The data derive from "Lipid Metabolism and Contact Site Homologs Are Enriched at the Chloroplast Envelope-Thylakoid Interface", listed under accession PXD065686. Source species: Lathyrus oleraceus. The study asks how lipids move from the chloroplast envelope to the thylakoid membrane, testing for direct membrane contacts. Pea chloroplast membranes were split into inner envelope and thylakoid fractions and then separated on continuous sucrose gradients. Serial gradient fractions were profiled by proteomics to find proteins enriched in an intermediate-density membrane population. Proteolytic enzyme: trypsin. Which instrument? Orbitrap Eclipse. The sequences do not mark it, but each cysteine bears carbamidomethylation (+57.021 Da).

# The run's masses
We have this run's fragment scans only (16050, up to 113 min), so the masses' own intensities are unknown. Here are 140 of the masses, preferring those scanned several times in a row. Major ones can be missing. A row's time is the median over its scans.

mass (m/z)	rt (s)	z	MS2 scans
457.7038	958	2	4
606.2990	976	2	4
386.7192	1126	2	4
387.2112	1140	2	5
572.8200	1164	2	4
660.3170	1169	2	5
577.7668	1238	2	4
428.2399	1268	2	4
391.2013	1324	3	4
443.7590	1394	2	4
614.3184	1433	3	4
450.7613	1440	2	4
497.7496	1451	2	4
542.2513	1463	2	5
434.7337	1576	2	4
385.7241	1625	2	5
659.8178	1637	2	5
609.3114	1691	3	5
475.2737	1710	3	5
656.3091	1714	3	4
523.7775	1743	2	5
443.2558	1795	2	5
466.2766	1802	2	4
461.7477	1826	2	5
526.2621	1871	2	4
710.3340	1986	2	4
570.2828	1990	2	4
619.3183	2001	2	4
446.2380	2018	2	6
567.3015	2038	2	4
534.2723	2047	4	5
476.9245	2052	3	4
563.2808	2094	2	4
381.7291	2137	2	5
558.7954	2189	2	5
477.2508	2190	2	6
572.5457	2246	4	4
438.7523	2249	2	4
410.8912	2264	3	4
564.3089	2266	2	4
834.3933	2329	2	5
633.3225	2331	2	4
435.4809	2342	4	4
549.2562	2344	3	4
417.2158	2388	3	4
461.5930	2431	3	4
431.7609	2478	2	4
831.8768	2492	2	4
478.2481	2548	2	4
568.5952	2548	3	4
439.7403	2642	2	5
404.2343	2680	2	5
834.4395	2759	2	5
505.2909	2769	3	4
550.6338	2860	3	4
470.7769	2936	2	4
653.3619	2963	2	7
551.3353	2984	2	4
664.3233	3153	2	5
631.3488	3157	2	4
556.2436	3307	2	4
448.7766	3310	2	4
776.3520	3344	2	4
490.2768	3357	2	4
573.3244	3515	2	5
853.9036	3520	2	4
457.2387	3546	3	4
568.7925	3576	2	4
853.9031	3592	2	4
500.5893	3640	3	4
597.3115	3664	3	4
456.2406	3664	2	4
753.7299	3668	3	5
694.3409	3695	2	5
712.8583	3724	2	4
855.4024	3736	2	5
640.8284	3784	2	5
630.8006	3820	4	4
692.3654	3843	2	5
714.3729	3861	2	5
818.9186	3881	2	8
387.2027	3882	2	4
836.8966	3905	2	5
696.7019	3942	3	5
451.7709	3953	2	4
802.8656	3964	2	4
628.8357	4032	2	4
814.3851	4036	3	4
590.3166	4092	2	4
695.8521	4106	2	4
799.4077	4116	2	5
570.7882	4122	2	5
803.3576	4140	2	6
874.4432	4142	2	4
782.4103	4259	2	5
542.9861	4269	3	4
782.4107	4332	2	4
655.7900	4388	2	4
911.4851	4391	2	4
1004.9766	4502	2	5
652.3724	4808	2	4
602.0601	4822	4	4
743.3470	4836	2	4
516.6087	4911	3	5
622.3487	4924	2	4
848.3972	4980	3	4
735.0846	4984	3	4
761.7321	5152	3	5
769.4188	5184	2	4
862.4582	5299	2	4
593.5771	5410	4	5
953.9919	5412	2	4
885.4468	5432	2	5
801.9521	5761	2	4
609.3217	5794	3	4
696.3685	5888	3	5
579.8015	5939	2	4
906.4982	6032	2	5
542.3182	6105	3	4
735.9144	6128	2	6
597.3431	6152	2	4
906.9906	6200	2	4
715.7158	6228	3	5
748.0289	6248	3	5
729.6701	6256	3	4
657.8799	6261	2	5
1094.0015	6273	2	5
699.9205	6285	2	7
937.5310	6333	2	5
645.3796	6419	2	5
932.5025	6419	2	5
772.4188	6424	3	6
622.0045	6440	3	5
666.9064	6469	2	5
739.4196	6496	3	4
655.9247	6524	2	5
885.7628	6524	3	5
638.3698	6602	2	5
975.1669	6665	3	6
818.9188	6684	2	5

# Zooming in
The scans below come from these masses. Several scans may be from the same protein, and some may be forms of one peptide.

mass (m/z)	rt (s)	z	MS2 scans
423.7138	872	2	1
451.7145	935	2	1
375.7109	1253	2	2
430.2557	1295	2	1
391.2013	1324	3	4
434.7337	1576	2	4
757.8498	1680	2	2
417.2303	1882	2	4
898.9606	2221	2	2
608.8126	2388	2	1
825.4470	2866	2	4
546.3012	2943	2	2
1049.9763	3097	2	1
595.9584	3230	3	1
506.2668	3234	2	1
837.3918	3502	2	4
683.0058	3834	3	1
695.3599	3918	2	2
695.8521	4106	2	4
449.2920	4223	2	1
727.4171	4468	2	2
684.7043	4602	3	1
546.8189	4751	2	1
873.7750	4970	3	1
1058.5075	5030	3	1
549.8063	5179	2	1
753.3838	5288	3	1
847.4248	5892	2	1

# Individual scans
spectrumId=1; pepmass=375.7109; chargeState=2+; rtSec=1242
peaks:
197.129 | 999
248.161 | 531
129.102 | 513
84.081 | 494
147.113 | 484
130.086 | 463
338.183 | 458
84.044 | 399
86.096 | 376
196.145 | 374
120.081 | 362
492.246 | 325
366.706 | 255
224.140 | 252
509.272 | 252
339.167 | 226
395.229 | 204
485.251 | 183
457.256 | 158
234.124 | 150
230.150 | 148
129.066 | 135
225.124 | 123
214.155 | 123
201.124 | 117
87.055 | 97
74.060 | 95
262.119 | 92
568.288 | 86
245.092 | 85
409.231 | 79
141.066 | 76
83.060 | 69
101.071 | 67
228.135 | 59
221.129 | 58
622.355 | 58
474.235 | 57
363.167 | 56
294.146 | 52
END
Likeliest peptide: AGLNFTK
Conf.: 99%
Fragment annotation: y1 (147.11); y2 (248.16); y3 (395.23); y4 (509.27); y5 (622.36); b2 (129.07); y1-H2O (129.10); y1-NH3 (130.09); y2-H2O (230.15); y4-NH3 (492.25); b3-H2O (224.14); b4-H2O (338.18); b4-NH3 (339.17); b5-H2O (485.25); a2 (101.07); a3 (214.16); precursor-H2O 2+ (366.71); internal-LN (228.14); internal-NF-CO (234.12); internal-NF (262.12); internal-NFT (363.17); T immonium (74.06); K-NH3 immonium (84.08); L/I immonium (86.10); N immonium (87.06); F immonium (120.08)

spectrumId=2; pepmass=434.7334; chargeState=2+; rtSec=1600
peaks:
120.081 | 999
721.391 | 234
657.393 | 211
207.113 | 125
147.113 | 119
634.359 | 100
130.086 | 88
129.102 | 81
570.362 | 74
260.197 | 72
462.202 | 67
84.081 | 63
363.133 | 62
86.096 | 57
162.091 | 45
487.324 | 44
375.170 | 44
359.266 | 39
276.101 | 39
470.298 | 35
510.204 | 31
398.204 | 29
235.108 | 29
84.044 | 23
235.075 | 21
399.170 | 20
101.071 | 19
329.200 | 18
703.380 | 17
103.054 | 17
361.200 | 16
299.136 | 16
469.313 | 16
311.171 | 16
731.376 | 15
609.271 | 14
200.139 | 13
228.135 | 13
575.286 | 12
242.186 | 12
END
Likeliest peptide: FSM[+15.9949]QVLK
Conf.: 99%
Fragment annotation: y1 (147.11); y2 (260.20); y3 (359.27); y4 (487.32); y5 (634.36); y6 (721.39); y6 2+ (361.20); b2 (235.11); b4 (510.20); b5 (609.27); y1-H2O (129.10); y1-NH3 (130.09); y2-H2O (242.19); y4-H2O (469.31); y4-NH3 (470.30); y5-CH4SO (570.36); y6-CH4SO (657.39); y6-H2O (703.38); y6-CH4SO 2+ (329.20); a2 (207.11); internal-QV-CO (200.14); internal-QV (228.14); internal-SM[+15.9949] (235.08); internal-M[+15.9949]Q (276.10); internal-SM[+15.9949]Q (363.13); internal-M[+15.9949]QV (375.17); internal-SM[+15.9949]QV (462.20); Q-NH3 immonium (84.04); K-NH3 immonium (84.08); L/I immonium (86.10); Q immonium (101.07); F immonium (120.08)

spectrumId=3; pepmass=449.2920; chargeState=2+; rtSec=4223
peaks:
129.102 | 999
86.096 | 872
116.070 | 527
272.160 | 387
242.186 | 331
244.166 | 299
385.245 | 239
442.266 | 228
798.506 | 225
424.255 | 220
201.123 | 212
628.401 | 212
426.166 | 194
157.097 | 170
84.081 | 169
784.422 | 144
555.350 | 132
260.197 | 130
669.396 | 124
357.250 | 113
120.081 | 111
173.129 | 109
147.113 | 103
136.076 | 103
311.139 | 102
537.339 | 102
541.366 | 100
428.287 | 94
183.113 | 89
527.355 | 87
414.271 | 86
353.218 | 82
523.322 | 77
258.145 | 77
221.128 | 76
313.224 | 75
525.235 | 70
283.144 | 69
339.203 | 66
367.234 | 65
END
Likeliest peptide: VGLSLALKP
Conf.: 99%
Fragment annotation: y1 (116.07); y2 (244.17); y3 (357.25); y4 (428.29); y5 (541.37); y6 (628.40); y8 (798.51); b2 (157.10); b4-H2O (339.20); b6-H2O (523.32); a2 (129.10); a3 (242.19); internal-LS-CO (173.13); internal-LS-H2O (183.11); internal-LS (201.12); internal-GLS (258.15); internal-SLA (272.16); internal-ALK (313.22); internal-LSLA (385.25); K-NH3 immonium (84.08); L/I immonium (86.10)

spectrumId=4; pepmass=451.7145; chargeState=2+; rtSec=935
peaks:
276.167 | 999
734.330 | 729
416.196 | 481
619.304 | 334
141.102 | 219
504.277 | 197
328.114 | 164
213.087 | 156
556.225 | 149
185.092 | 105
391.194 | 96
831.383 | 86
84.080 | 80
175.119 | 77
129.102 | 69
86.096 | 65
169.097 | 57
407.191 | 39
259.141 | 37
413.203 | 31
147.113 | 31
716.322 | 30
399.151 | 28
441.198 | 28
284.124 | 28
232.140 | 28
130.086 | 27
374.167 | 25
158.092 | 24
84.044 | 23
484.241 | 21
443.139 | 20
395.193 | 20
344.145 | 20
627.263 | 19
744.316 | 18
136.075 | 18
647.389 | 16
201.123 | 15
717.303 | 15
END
Likeliest peptide: APDDLDTR
Conf.: 99%
Fragment annotation: y1 (175.12); y2 (276.17); y3 (391.19); y4 (504.28); y5 (619.30); y6 (734.33); y7 (831.38); y7 2+ (416.20); b2 (169.10); b3 (284.12); b4 (399.15); b6 (627.26); y1-NH3 (158.09); y2-NH3 (259.14); y3-NH3 (374.17); y6-H2O (716.32); y6-NH3 (717.30); y7-H2O 2+ (407.19); a2 (141.10); internal-PD-CO (185.09); internal-PD (213.09); internal-PDD (328.11); internal-DDL (344.15); internal-PDDL (441.20); internal-PDDLD (556.23); L/I immonium (86.10)

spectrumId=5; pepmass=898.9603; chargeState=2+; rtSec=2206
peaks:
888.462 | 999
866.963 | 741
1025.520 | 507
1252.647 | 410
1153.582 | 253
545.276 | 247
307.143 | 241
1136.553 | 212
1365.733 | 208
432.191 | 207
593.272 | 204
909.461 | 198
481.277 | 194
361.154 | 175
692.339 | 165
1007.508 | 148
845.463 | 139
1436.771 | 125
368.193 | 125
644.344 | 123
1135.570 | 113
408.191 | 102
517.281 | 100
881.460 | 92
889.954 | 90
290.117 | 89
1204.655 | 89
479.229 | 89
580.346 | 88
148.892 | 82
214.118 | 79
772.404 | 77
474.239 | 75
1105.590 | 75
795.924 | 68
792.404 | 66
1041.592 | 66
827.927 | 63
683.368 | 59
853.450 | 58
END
Likeliest peptide: AAAM[+15.9949]ALVQHPVVNATCK
Conf.: 99%
Fragment annotation: y2 (307.14); y3 (408.19); y4 (479.23); y5 (593.27); y6 (692.34); y8 (888.46); y9 (1025.52); y10 (1153.58); y11 (1252.65); y12 (1365.73); y12 2+ (683.37); y13 (1436.77); y14 2+ (792.40); y15 2+ (827.93); b3 (214.12); b4 (361.15); b5 (432.19); b6 (545.28); b7 (644.34); b8 (772.40); b9 (909.46); b11 (1105.59); b12 (1204.66); y2-NH3 (290.12); y9-H2O (1007.51); y10-H2O (1135.57); y10-NH3 (1136.55); y15-CH4SO 2+ (795.92); b5-CH4SO (368.19); b6-CH4SO (481.28); b7-CH4SO (580.35); b9-CH4SO (845.46); a6 (517.28); precursor-CH4SO 2+ (866.96); precursor-H2O 2+ (889.95)

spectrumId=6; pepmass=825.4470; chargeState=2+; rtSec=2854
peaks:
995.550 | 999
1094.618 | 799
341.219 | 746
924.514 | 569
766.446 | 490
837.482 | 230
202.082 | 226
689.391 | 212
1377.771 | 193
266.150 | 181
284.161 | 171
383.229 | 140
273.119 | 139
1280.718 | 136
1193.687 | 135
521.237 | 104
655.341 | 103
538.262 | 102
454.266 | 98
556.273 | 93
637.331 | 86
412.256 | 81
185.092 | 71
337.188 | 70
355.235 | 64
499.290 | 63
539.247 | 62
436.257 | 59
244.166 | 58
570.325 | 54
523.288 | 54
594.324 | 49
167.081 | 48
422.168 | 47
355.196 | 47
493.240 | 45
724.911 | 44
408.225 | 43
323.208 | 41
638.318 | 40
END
Likeliest peptide: SNAPSVVASAPVASAPPK
Conf.: 99%
Fragment annotation: y2 (244.17); y3 (341.22); y4 (412.26); y5 (499.29); y6 (570.33); y8 (766.45); y9 (837.48); y10 (924.51); y11 (995.55); y12 (1094.62); y13 (1193.69); y14 (1280.72); y15 (1377.77); y15 2+ (689.39); y16 2+ (724.91); b2 (202.08); b3 (273.12); b6 (556.27); b7 (655.34); y3-H2O (323.21); b6-H2O (538.26); b6-NH3 (539.25); b7-H2O (637.33); b7-NH3 (638.32); internal-PS-H2O (167.08); internal-PS (185.09); internal-APP (266.15); internal-PSV (284.16); internal-APSV (355.20); internal-PSVV (383.23); internal-PSVVA (454.27); internal-PVASAP (523.29)

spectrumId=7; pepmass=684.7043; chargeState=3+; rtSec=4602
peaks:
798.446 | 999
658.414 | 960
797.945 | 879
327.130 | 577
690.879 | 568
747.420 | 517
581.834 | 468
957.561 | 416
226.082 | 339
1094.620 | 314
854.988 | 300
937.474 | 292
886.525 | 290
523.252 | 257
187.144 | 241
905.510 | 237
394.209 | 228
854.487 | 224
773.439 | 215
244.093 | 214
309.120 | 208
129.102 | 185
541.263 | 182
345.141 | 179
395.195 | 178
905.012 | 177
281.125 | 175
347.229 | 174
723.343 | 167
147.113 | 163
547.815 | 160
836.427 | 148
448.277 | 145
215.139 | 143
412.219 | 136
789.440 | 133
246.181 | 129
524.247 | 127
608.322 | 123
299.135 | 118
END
Likeliest peptide: ENTLTLGTQHALDPLTTVK
Conf.: 99%
Fragment annotation: y1 (147.11); y2 (246.18); y3 (347.23); y4 (448.28); y6 (658.41); y7 (773.44); y8 (886.53); y9 (957.56); y10 (1094.62); y10 2+ (547.82); y13 2+ (690.88); y14 2+ (747.42); y15 2+ (797.95); y16 2+ (854.49); y17 2+ (905.01); b2 (244.09); b3 (345.14); y1-H2O (129.10); b2-H2O (226.08); b3-H2O (327.13); b5-H2O (541.26); internal-TL-CO (187.14); internal-TL (215.14); y15 2+ 13C (798.45); y16 2+ 13C (854.99); y17 2+ 13C (905.51)

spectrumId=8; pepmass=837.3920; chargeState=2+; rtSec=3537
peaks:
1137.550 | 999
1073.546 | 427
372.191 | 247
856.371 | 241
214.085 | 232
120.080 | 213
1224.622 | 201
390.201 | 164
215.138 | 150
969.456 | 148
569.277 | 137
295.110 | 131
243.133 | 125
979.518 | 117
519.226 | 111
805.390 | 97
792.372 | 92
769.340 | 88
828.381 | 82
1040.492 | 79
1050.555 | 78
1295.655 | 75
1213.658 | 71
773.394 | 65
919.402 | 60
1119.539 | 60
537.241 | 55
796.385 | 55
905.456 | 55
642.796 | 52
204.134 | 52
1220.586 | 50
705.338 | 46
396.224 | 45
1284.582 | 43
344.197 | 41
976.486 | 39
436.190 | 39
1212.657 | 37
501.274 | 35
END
Likeliest peptide: EIFM[+15.9949]PALSSTM[+15.9949]TEGK
Conf.: 99%
Fragment annotation: y2 (204.13); y7 (769.34); y8 (856.37); y9 (969.46); y10 (1040.49); y11 (1137.55); y11 2+ (569.28); y12 (1284.58); y12 2+ (642.80); b2 (243.13); b3 (390.20); b4 (537.24); b6 (705.34); b8 (905.46); y8-CH4SO (792.37); y11-CH4SO (1073.55); y11-H2O (1119.54); y12-CH4SO (1220.59); b3-H2O (372.19); b4-H2O (519.23); a2 (215.14); precursor-CH4SO 2+ (805.39); precursor-H2O 2+ (828.38); internal-FM[+15.9949] (295.11); F immonium (120.08)

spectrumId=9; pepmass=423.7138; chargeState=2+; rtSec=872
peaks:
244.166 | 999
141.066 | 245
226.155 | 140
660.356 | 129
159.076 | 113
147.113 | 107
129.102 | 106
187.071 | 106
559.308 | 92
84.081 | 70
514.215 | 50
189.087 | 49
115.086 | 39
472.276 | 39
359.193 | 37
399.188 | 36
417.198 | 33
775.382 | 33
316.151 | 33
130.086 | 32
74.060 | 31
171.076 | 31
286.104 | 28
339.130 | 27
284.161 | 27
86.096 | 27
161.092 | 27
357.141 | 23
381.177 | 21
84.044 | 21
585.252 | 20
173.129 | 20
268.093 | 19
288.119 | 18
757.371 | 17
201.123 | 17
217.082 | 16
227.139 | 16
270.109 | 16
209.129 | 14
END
Likeliest peptide: ADTSLDPK
Conf.: 99%
Fragment annotation: y1 (147.11); y2 (244.17); y3 (359.19); y4 (472.28); y5 (559.31); y6 (660.36); y7 (775.38); b2 (187.07); b3 (288.12); y1-H2O (129.10); y1-NH3 (130.09); y2-H2O (226.16); y2-NH3 (227.14); y7-H2O (757.37); b3-H2O (270.11); b4-H2O (357.14); b6-H2O (585.25); a2 (159.08); internal-TS-CO (161.09); internal-TS-H2O (171.08); internal-SL-CO (173.13); internal-TS (189.09); internal-SL (201.12); internal-DT (217.08); internal-SLD (316.15); internal-DTSL (417.20); T immonium (74.06); K-NH3 immonium (84.08); L/I immonium (86.10)

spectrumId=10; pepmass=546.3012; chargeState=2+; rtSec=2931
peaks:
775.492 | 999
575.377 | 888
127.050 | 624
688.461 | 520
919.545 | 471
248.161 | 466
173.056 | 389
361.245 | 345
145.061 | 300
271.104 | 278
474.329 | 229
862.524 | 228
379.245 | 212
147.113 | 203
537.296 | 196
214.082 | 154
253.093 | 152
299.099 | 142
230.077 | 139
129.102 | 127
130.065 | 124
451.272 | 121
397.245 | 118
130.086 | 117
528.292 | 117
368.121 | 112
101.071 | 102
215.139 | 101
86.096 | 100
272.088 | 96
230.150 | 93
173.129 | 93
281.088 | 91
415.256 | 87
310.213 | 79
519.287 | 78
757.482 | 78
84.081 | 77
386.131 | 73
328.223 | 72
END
Likeliest peptide: GDGSSITLLTK
Conf.: 99%
Fragment annotation: y1 (147.11); y2 (248.16); y3 (361.25); y4 (474.33); y5 (575.38); y6 (688.46); y7 (775.49); y8 (862.52); y9 (919.55); b2 (173.06); b3 (230.08); y1-H2O (129.10); y1-NH3 (130.09); y2-H2O (230.15); y7-H2O (757.48); y7-H2O 2+ (379.25); y9-H2O 2+ (451.27); b4-H2O (299.10); b5-H2O (386.13); a2 (145.06); precursor-H2O 2+ (537.30); internal-IT (215.14); internal-ITL-H2O (310.21); internal-ITL (328.22); internal-SITL (415.26); K-NH3 immonium (84.08); L/I immonium (86.10)

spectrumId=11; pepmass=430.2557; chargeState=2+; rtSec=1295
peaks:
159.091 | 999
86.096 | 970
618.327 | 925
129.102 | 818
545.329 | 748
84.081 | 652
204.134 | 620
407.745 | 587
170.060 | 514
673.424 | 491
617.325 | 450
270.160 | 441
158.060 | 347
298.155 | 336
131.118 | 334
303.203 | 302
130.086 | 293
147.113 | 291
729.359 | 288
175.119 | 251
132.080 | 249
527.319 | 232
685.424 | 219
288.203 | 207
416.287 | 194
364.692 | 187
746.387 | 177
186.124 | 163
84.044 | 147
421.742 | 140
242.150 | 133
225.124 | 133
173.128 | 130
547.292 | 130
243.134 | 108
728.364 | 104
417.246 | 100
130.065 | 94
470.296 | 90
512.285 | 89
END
Likeliest peptide: WKELVGK
Conf.: 99%
Fragment annotation: y1 (147.11); y2 (204.13); y3 (303.20); y4 (416.29); y5 (545.33); y6 (673.42); y1-H2O (129.10); y1-NH3 (130.09); y2-H2O (186.12); y5-H2O (527.32); b2-NH3 (298.16); precursor-NH3 2+ (421.74); internal-EL-H2O (225.12); internal-EL (243.13); internal-KELV (470.30); E-H2O immonium (84.04); K-NH3 immonium (84.08); L/I immonium (86.10); W immonium (159.09)

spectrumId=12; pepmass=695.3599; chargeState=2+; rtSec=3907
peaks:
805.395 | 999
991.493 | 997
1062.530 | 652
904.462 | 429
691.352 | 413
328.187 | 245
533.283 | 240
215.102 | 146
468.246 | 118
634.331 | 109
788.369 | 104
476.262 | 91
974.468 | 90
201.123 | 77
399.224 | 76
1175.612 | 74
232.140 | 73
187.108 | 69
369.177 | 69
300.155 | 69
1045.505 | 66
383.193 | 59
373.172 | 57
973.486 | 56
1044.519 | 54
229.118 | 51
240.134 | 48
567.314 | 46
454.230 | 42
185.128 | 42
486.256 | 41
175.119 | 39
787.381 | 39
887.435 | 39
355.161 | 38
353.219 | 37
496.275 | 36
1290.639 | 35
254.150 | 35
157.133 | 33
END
Likeliest peptide: VDIASVNGTGPFGR
Conf.: 99%
Fragment annotation: y1 (175.12); y2 (232.14); y4 (476.26); y5 (533.28); y6 (634.33); y7 (691.35); y8 (805.40); y9 (904.46); y10 (991.49); y11 (1062.53); y12 (1175.61); y13 (1290.64); b2 (215.10); b3 (328.19); b4 (399.22); b5 (486.26); y8-H2O (787.38); y8-NH3 (788.37); y9-NH3 (887.44); y10-H2O (973.49); y10-NH3 (974.47); y11-H2O (1044.52); y11-NH3 (1045.51); b5-H2O (468.25); b6-H2O (567.31); a2 (187.11); internal-IA-CO (157.13); internal-IA (185.13); internal-DI-CO (201.12); internal-DI (229.12); internal-DIA (300.16)

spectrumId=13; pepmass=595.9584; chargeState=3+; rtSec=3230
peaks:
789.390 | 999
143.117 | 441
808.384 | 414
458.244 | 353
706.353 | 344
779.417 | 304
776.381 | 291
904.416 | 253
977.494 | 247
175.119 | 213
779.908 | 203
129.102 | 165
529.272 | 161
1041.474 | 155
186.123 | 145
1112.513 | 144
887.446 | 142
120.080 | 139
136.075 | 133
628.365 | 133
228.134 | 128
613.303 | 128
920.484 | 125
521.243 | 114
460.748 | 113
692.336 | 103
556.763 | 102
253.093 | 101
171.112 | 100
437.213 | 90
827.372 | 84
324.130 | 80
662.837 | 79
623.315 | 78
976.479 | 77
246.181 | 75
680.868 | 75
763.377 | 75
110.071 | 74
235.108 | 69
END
Likeliest peptide: GLGM[+15.9949]SVIAHDPYAPADR
Conf.: 99%
Fragment annotation: y1 (175.12); y5 (529.27); y6 (692.34); y7 (789.39); y8 (904.42); y9 (1041.47); y9 2+ (521.24); y10 (1112.51); y10 2+ (556.76); y11 2+ (613.30); y12 2+ (662.84); y13 2+ (706.35); y15 2+ (808.38); b2 (171.11); b3 (228.13); y15-CH4SO 2+ (776.38); a2 (143.12); internal-YA (235.11); internal-HD (253.09); internal-AHD (324.13); internal-IAHD (437.21); H immonium (110.07); Y immonium (136.08)

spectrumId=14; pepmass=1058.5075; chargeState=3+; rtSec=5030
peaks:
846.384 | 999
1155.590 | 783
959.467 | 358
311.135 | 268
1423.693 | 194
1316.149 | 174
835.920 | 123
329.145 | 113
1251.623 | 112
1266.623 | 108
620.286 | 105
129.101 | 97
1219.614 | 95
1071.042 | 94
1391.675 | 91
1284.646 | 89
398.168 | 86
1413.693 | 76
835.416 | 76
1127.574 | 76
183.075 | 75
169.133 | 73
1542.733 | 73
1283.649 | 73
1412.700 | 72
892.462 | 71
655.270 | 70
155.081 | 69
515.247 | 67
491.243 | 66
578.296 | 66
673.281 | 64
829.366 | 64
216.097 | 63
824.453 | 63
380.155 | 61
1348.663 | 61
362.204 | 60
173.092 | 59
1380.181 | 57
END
Likeliest peptide: EAQSQETM[+15.9949]IEEVLKEEQPVLPEEENTK
Conf.: 90%
Fragment annotation: y3 (362.20); y4 (491.24); y5 (620.29); y7 (846.38); y8 (959.47); y10 (1155.59); y10 2+ (578.30); y11 (1283.65); y12 (1412.70); y14 2+ (835.42); b3 (329.15); b6 (673.28); y1-H2O (129.10); y7-NH3 (829.37); y11-NH3 (1266.62); b2-H2O (183.08); b3-H2O (311.14); b4-H2O (398.17); b6-H2O (655.27); a2 (173.09); internal-QS (216.10); internal-KEEQ (515.25); y14 2+ 13C (835.92); y11 13C (1284.65); y12 13C (1413.69)

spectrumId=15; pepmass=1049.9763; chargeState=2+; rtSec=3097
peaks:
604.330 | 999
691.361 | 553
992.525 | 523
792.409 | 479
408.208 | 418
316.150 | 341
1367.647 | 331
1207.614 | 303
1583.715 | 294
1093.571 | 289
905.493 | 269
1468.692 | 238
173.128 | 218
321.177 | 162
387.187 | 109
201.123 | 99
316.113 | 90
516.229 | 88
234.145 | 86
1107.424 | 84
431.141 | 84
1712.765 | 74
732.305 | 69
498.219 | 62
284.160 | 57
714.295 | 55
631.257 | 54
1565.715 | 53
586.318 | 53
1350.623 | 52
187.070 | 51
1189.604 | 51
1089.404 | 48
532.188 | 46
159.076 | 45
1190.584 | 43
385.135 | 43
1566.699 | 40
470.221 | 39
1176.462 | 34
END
Likeliest peptide: SLDAEDTCNTSLTSPVSSSK
Conf.: 99%
Fragment annotation: y2 (234.15); y3 (321.18); y4 (408.21); y6 (604.33); y7 (691.36); y8 (792.41); y9 (905.49); y10 (992.53); y11 (1093.57); y12 (1207.61); y13 (1367.65); y14 (1468.69); y15 (1583.72); y16 (1712.77); b2 (201.12); b3 (316.15); b4 (387.19); b5 (516.23); b6 (631.26); b7 (732.31); b10 (1107.42); y6-H2O (586.32); y12-H2O (1189.60); y12-NH3 (1190.58); y13-NH3 (1350.62); y15-H2O (1565.72); y15-NH3 (1566.70); b5-H2O (498.22); b7-H2O (714.30); b10-H2O (1089.40); a2 (173.13); internal-DA-CO (159.08); internal-DA (187.07); internal-SPV (284.16); internal-DAE (316.11); internal-DAED (431.14)

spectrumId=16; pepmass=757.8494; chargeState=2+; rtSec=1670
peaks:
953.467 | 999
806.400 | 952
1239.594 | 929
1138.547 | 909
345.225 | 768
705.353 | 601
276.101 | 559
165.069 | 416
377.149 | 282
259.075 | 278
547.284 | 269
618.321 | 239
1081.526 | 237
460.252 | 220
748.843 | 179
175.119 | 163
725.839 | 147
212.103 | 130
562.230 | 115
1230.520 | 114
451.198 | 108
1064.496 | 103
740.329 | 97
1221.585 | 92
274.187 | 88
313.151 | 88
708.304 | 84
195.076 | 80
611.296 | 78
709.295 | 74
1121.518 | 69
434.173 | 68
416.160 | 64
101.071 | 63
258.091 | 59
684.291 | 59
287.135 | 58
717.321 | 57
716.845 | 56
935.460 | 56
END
Likeliest peptide: unidentified

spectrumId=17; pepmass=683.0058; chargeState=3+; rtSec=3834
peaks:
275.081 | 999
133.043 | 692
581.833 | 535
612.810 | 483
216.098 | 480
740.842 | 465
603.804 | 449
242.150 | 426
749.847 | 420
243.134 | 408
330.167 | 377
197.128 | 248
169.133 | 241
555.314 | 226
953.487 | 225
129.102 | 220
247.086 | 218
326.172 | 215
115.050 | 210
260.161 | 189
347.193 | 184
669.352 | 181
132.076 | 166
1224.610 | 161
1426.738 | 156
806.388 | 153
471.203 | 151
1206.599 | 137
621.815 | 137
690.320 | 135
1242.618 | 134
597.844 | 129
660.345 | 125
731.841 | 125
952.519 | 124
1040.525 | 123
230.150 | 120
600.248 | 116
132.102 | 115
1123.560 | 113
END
Likeliest peptide: GGCPVETKPETASTTLASQL
Conf.: 90%
Fragment annotation: y1 (132.10); y2 (260.16); y3 (347.19); b2 (115.05); b3 (275.08); b5 (471.20); b6 (600.25); y2-H2O (242.15); y2-NH3 (243.13); y3-NH3 (330.17); b15-H2O 2+ (749.85); b16-H2O 2+ (806.39); a3 (247.09); internal-PVE (326.17); internal-PVETK (555.31); C(cam) immonium (133.04)

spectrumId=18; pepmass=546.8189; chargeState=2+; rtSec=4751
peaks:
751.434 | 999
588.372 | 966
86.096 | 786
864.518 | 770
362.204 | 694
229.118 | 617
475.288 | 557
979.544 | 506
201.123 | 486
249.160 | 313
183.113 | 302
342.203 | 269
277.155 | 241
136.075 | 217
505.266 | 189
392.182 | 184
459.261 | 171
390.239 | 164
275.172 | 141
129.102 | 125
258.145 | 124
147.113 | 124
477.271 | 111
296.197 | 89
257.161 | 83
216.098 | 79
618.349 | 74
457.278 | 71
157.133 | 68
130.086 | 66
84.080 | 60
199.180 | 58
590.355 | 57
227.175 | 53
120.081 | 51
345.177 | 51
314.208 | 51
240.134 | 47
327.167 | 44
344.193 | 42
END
Likeliest peptide: LDLYLLSQK
Conf.: 99%
Fragment annotation: y1 (147.11); y2 (275.17); y3 (362.20); y4 (475.29); y5 (588.37); y6 (751.43); y7 (864.52); y8 (979.54); b2 (229.12); b3 (342.20); b4 (505.27); b5 (618.35); y1-H2O (129.10); y1-NH3 (130.09); y2-H2O (257.16); y2-NH3 (258.15); y3-H2O (344.19); y3-NH3 (345.18); y4-H2O (457.28); a2 (201.12); a3 (314.21); a4 (477.27); a5 (590.36); internal-LL-CO (199.18); internal-SQ (216.10); internal-LL (227.18); internal-LY-CO (249.16); internal-LY (277.16); internal-LYL (390.24); internal-DLY (392.18); K-NH3 immonium (84.08); L/I immonium (86.10); Y immonium (136.08)

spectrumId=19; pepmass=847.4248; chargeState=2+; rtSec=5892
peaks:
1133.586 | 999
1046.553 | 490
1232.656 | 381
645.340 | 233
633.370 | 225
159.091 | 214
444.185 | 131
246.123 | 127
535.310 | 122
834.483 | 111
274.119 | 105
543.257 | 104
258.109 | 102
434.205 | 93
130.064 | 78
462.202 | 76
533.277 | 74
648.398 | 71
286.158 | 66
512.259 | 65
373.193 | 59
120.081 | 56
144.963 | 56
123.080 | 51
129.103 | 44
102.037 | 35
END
Likeliest peptide: TSSWVSPDWLTSLSK
Conf.: 90%
Fragment annotation: y5 (535.31); y6 (648.40); y7 (834.48); y9 (1046.55); y10 (1133.59); y11 (1232.66); b4 (462.20); y1-H2O (129.10); b3-H2O (258.11); b4-H2O (444.19); b5-H2O (543.26); a4 (434.21); internal-SW-CO (246.12); internal-SW (274.12); internal-WV (286.16); W immonium (159.09)

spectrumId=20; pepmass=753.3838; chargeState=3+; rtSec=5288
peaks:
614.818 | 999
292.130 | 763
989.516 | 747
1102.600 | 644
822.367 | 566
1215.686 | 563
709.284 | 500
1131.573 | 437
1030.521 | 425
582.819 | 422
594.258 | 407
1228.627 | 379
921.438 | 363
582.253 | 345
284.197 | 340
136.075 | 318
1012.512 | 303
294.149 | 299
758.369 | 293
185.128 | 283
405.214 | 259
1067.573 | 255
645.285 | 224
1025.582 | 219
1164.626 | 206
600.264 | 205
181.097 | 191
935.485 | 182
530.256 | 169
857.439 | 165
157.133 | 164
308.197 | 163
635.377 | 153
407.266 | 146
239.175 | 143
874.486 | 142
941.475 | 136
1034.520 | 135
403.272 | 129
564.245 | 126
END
Likeliest peptide: IAVFPGTEGSAPPLVLDGQDM[+15.9949]K
Conf.: 90%
Fragment annotation: y2 (294.15); y5 (594.26); y6 (709.28); y7 (822.37); y8 (921.44); y9 (1034.52); y10 (1131.57); y11 (1228.63); y11 2+ (614.82); b2 (185.13); b3 (284.20); b11 (1030.52); y5-CH4SO (530.26); y6-CH4SO (645.29); y7-CH4SO (758.37); y8-CH4SO (857.44); y10-CH4SO (1067.57); y11-CH4SO (1164.63); y11-CH4SO 2+ (582.82); b10-H2O (941.48); b11-H2O (1012.51); a2 (157.13); internal-PPL (308.20); internal-PPLV (407.27); internal-PPLVLD (635.38)

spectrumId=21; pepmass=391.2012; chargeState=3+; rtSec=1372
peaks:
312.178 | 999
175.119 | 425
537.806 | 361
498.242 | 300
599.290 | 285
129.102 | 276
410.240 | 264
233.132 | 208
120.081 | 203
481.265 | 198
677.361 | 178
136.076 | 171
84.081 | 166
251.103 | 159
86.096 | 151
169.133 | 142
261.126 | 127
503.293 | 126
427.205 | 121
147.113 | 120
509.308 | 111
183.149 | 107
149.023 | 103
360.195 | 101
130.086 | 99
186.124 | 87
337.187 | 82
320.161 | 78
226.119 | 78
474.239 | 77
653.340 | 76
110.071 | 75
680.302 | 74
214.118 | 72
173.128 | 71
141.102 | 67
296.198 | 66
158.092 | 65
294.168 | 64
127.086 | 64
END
Likeliest peptide: M[+15.9949]LVNVTADHR
Conf.: 99%
Fragment annotation: y1 (175.12); y2 (312.18); y3 (427.21); y4 (498.24); y5 (599.29); b2 (261.13); b3 (360.20); b4 (474.24); y1-NH3 (158.09); y2-H2O (294.17); b3-CH4SO (296.20); b4-CH4SO (410.24); b5-CH4SO (509.31); a2 (233.13); internal-VN-CO (186.12); internal-VN (214.12); L/I immonium (86.10); H immonium (110.07)

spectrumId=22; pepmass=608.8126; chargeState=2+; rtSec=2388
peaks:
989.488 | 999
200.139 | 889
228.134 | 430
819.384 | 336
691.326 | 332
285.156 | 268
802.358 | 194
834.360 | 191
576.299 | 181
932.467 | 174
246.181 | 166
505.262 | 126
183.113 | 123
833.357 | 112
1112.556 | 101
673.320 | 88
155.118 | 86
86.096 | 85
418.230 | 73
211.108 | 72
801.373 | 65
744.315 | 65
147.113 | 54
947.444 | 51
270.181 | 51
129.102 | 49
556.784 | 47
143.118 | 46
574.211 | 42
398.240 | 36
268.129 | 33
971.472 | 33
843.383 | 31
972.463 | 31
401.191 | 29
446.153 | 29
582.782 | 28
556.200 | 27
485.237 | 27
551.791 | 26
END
Likeliest peptide: NLGLQDASGDVK
Conf.: 99%
Fragment annotation: y1 (147.11); y2 (246.18); y4 (418.23); y5 (505.26); y6 (576.30); y7 (691.33); y8 (819.38); y9 (932.47); y10 (989.49); y11 2+ (551.79); b2 (228.13); b3 (285.16); b4 (398.24); y1-H2O (129.10); y7-H2O (673.32); y8-H2O (801.37); y8-NH3 (802.36); y8-H2O 2+ (401.19); y10-H2O (971.47); y10-NH3 (972.46); b2-NH3 (211.11); b3-NH3 (268.13); a2 (200.14); L/I immonium (86.10)

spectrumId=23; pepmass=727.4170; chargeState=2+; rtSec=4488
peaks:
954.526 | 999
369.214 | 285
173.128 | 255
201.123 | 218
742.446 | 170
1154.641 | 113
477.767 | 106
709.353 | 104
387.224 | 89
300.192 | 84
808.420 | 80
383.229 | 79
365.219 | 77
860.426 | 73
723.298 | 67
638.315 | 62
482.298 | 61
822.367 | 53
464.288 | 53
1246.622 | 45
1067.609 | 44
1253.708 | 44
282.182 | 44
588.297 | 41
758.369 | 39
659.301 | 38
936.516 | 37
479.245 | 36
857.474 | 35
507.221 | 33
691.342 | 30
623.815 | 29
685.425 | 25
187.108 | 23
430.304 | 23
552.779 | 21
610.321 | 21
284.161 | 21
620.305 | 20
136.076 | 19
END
Likeliest peptide: no peptide assigned

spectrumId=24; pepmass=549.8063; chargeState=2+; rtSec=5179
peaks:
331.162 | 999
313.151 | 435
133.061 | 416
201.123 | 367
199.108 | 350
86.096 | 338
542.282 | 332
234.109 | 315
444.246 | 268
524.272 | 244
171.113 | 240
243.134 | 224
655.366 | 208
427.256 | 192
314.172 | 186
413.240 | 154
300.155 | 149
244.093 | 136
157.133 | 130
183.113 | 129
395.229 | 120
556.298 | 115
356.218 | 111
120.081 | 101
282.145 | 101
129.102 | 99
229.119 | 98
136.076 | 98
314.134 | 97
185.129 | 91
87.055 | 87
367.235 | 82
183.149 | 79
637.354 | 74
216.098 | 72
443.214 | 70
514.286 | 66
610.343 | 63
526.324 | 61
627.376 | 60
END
Likeliest peptide: EVALEILPTN
Conf.: 99%
Fragment annotation: y1 (133.06); y2 (234.11); y3 (331.16); y4 (444.25); b2 (229.12); b3 (300.16); b4 (413.24); b5 (542.28); b6 (655.37); y2-H2O (216.10); y3-H2O (313.15); y3-NH3 (314.13); b3-H2O (282.15); b4-H2O (395.23); b5-H2O (524.27); b6-H2O (637.35); a2 (201.12); a5 (514.29); a6 (627.38); internal-AL-CO (157.13); internal-VA (171.11); internal-AL (185.13); internal-PT (199.11); internal-LE (243.13); internal-ALE (314.17); internal-LEI (356.22); internal-ALEI (427.26); L/I immonium (86.10); N immonium (87.06)

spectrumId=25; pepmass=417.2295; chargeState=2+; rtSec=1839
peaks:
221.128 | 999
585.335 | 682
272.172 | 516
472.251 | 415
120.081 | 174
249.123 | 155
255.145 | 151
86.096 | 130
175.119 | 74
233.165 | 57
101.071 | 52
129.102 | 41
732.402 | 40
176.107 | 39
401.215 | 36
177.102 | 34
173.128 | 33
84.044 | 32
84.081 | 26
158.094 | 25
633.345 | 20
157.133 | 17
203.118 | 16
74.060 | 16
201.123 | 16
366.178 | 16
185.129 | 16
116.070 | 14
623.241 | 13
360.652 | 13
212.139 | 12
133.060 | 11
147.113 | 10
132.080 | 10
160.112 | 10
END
Likeliest peptide: TFIAEPR
Conf.: 99%
Fragment annotation: y1 (175.12); y2 (272.17); y3 (401.22); y4 (472.25); y5 (585.34); y6 (732.40); b2 (249.12); y1-NH3 (158.09); y2-NH3 (255.15); a1 (74.06); a2 (221.13); internal-IA-CO (157.13); internal-IA (185.13); E-H2O immonium (84.04); L/I immonium (86.10); F immonium (120.08)

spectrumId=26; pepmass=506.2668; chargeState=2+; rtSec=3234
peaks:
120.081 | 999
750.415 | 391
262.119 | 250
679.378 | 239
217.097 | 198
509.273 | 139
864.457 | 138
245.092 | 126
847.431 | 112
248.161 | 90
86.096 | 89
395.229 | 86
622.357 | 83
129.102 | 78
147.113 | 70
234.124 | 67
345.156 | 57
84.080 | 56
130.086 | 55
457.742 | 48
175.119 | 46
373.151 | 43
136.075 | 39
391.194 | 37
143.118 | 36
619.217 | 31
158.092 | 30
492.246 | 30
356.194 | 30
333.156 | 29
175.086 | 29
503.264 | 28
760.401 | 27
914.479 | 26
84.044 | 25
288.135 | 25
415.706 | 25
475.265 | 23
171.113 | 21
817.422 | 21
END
Compared with scan 1, this peptide measures about 261.11 Da heavier. Shared peaks include that scan's y1, y2, y3, y4 and y5.
Likeliest peptide: FNAGLNFTK
Conf.: 99%
Fragment annotation: y1 (147.11); y2 (248.16); y3 (395.23); y4 (509.27); y5 (622.36); y6 (679.38); y7 (750.42); y8 (864.46); b2 (262.12); b3 (333.16); b5 (503.26); y1-H2O (129.10); y1-NH3 (130.09); y4-NH3 (492.25); y8-NH3 (847.43); b2-NH3 (245.09); b4-NH3 (373.15); a2 (234.12); a5 (475.27); internal-GL-CO (143.12); internal-GL (171.11); internal-NAGL (356.19); K-NH3 immonium (84.08); L/I immonium (86.10); F immonium (120.08)

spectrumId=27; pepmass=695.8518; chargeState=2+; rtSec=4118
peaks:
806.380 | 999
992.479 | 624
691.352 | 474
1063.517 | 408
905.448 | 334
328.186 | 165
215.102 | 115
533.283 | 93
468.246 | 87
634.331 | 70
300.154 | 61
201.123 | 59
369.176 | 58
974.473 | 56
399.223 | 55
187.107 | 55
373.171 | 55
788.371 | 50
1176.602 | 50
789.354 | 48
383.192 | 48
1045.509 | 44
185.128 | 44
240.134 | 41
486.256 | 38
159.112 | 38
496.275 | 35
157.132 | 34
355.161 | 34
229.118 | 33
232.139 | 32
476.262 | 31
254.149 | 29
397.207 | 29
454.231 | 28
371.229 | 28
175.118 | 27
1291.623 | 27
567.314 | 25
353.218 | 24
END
Relative to scan 12, the neutral mass is about 0.98 Da heavier. Recurring here: scan 12's b4, b5, y1, y2, y4, y5, y6 and y7. Shifted by that mass: that scan's y8 to 806.38, y9 to 905.45, y10 to 992.48, y11 to 1063.52, y12 to 1176.60.
Likeliest peptide: VDIASVN[+0.9840]GTGPFGR
Conf.: 99%
Fragment annotation: y1 (175.12); y2 (232.14); y4 (476.26); y5 (533.28); y6 (634.33); y7 (691.35); y8 (806.38); y9 (905.45); y10 (992.48); y11 (1063.52); y12 (1176.60); y13 (1291.62); b2 (215.10); b3 (328.19); b4 (399.22); b5 (486.26); y8-H2O (788.37); y8-NH3 (789.35); y10-H2O (974.47); y11-H2O (1045.51); b5-H2O (468.25); b6-H2O (567.31); a2 (187.11); a4 (371.23); internal-IA-CO (157.13); internal-IA (185.13); internal-DI-CO (201.12); internal-DI (229.12); internal-DIA (300.15); internal-ASVN[+0.9840] (373.17)

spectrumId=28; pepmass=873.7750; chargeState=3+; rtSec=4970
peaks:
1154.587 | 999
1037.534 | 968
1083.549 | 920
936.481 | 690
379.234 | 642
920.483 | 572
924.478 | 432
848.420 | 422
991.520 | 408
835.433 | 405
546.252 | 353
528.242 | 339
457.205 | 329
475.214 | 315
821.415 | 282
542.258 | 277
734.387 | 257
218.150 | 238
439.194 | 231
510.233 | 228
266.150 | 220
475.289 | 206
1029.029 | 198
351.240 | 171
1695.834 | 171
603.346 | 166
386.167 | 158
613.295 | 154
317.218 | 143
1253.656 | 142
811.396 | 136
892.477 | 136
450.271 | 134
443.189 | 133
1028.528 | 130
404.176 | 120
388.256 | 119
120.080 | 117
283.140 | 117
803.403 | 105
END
Likeliest peptide: AASSSAAPPALPGSSNVAFTTMQSAVAK
Conf.: 99%
Fragment annotation: y2 (218.15); y3 (317.22); y4 (388.26); y5 (475.29); y6 (603.35); y7 (734.39); y8 (835.43); y9 (936.48); y10 (1083.55); y11 (1154.59); y12 (1253.66); y17 (1695.83); y17 2+ (848.42); y21 2+ (1037.53); b5 (404.18); b6 (475.21); b7 (546.25); b10 (811.40); b11 (924.48); y21-H2O 2+ (1028.53); y21-NH3 2+ (1029.03); b5-H2O (386.17); b6-H2O (457.21); b7-H2O (528.24); internal-APP (266.15); internal-PPAL (379.23); internal-PGSSN (443.19); internal-PGSSNV (542.26); F immonium (120.08)

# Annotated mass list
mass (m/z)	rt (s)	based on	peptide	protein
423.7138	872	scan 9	ADTSLDPK	Uncharacterized protein (A0A9D5ANP0)
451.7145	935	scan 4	APDDLDTR	D-3-phosphoglycerate dehydrogenase (A0A9D4WGM7)
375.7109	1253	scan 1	AGLNFTK	Mitochondrial porin (A0A9D5BGC6)
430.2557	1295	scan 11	WKELVGK	Dihydrolipoamide acetyltransferase component of pyruvate dehydrogenase complex (A0A9D4WGX6)
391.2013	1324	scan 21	M[+15.9949]LVNVTADHR	Dihydrolipoamide acetyltransferase component of pyruvate dehydrogenase complex (A0A9D4WGX6)
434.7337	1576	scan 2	FSM[+15.9949]QVLK	Uncharacterized protein (A0A9D5ANP0)
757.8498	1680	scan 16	not assigned	-
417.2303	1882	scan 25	TFIAEPR	signal peptidase I (A0A9D4ZUE7)
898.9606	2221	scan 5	AAAM[+15.9949]ALVQHPVVNATCK	Dihydrolipoamide acetyltransferase component of pyruvate dehydrogenase complex (A0A9D4WGX6)
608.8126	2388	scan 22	NLGLQDASGDVK	Uncharacterized protein (A0A9D5BMM8)
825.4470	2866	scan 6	SNAPSVVASAPVASAPPK	Dihydrolipoamide acetyltransferase component of pyruvate dehydrogenase complex (A0A9D4WGX6)
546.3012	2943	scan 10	GDGSSITLLTK	Uncharacterized protein (A0A9D5ANP0)
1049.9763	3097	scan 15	SLDAEDTCNTSLTSPVSSSK	Variant 2, Protein NEOXANTHIN-DEFICIENT 1 (A0A9D5BDR4)
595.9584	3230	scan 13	GLGM[+15.9949]SVIAHDPYAPADR	D-3-phosphoglycerate dehydrogenase (A0A9D4WGM7)
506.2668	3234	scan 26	FNAGLNFTK	Mitochondrial porin (A0A9D5BGC6)
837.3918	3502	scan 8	EIFM[+15.9949]PALSSTM[+15.9949]TEGK	Dihydrolipoamide acetyltransferase component of pyruvate dehydrogenase complex (A0A9D4WGX6)
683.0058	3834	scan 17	GGCPVETKPETASTTLASQL	signal peptidase I (A0A9D4ZUE7)
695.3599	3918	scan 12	VDIASVNGTGPFGR	Dihydrolipoamide acetyltransferase component of pyruvate dehydrogenase complex (A0A9D4WGX6)
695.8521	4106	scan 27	VDIASVN[+0.9840]GTGPFGR	Dihydrolipoamide acetyltransferase component of pyruvate dehydrogenase complex (A0A9D4WGX6)
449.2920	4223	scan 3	VGLSLALKP	Mitochondrial porin (A0A9D5BGC6)
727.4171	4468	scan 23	not assigned	-
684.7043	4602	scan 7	ENTLTLGTQHALDPLTTVK	Mitochondrial porin (A0A9D5BGC6)
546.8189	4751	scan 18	LDLYLLSQK	Dihydrolipoamide acetyltransferase component of pyruvate dehydrogenase complex (A0A9D4WGX6)
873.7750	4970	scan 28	AASSSAAPPALPGSSNVAFTTMQSAVAK	Dihydrolipoamide acetyltransferase component of pyruvate dehydrogenase complex (A0A9D4WGX6)
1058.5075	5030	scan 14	EAQSQETM[+15.9949]IEEVLKEEQPVLPEEENTK	Uncharacterized protein (A0A9D5BMM8)
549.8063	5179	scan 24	EVALEILPTN	DUF1995 domain-containing protein (A0A9D4YIH7)
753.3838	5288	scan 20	IAVFPGTEGSAPPLVLDGQDM[+15.9949]K	Puromycin-sensitive aminopeptidase (A0A9D4ZV57)
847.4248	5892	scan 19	TSSWVSPDWLTSLSK	Carotene epsilon-monooxygenase, chloroplastic (A0A9D5A5C6)

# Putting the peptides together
- Scans 1, 3, 7 and 26: 4 peptides of Mitochondrial porin (KIW84_011940, A0A9D5BGC6). These scans cover residues 158-166, 210-228 and 268-276 of its 276 residues.
- Scans 2, 9 and 10: 3 peptides of Uncharacterized protein (KIW84_057316, A0A9D5ANP0). These scans cover residues 156-162, 214-221 and 481-491 of its 493 residues.
- Scans 4 and 13: 2 peptides of D-3-phosphoglycerate dehydrogenase (KIW84_065891, A0A9D4WGM7). These scans cover residues 210-226 and 410-417 of its 592 residues.
- Scans 5, 6, 8, 11, 12, 18, 21, 27 and 28: 8 peptides of Dihydrolipoamide acetyltransferase component of pyruvate dehydrogenase complex (KIW84_066128, A0A9D4WGX6). These scans cover residues 54-68, 200-213, 230-275, 318-334, 368-383 and 447-456 of its 482 residues.
- Scans 14 and 22: 2 peptides of Uncharacterized protein (KIW84_014266, A0A9D5BMM8). These scans cover residues 133-171 of its 175 residues.
- Scans 17 and 25: 2 peptides of signal peptidase I (KIW84_070406, A0A9D4ZUE7). These scans cover residues 137-143 and 291-310 of its 310 residues.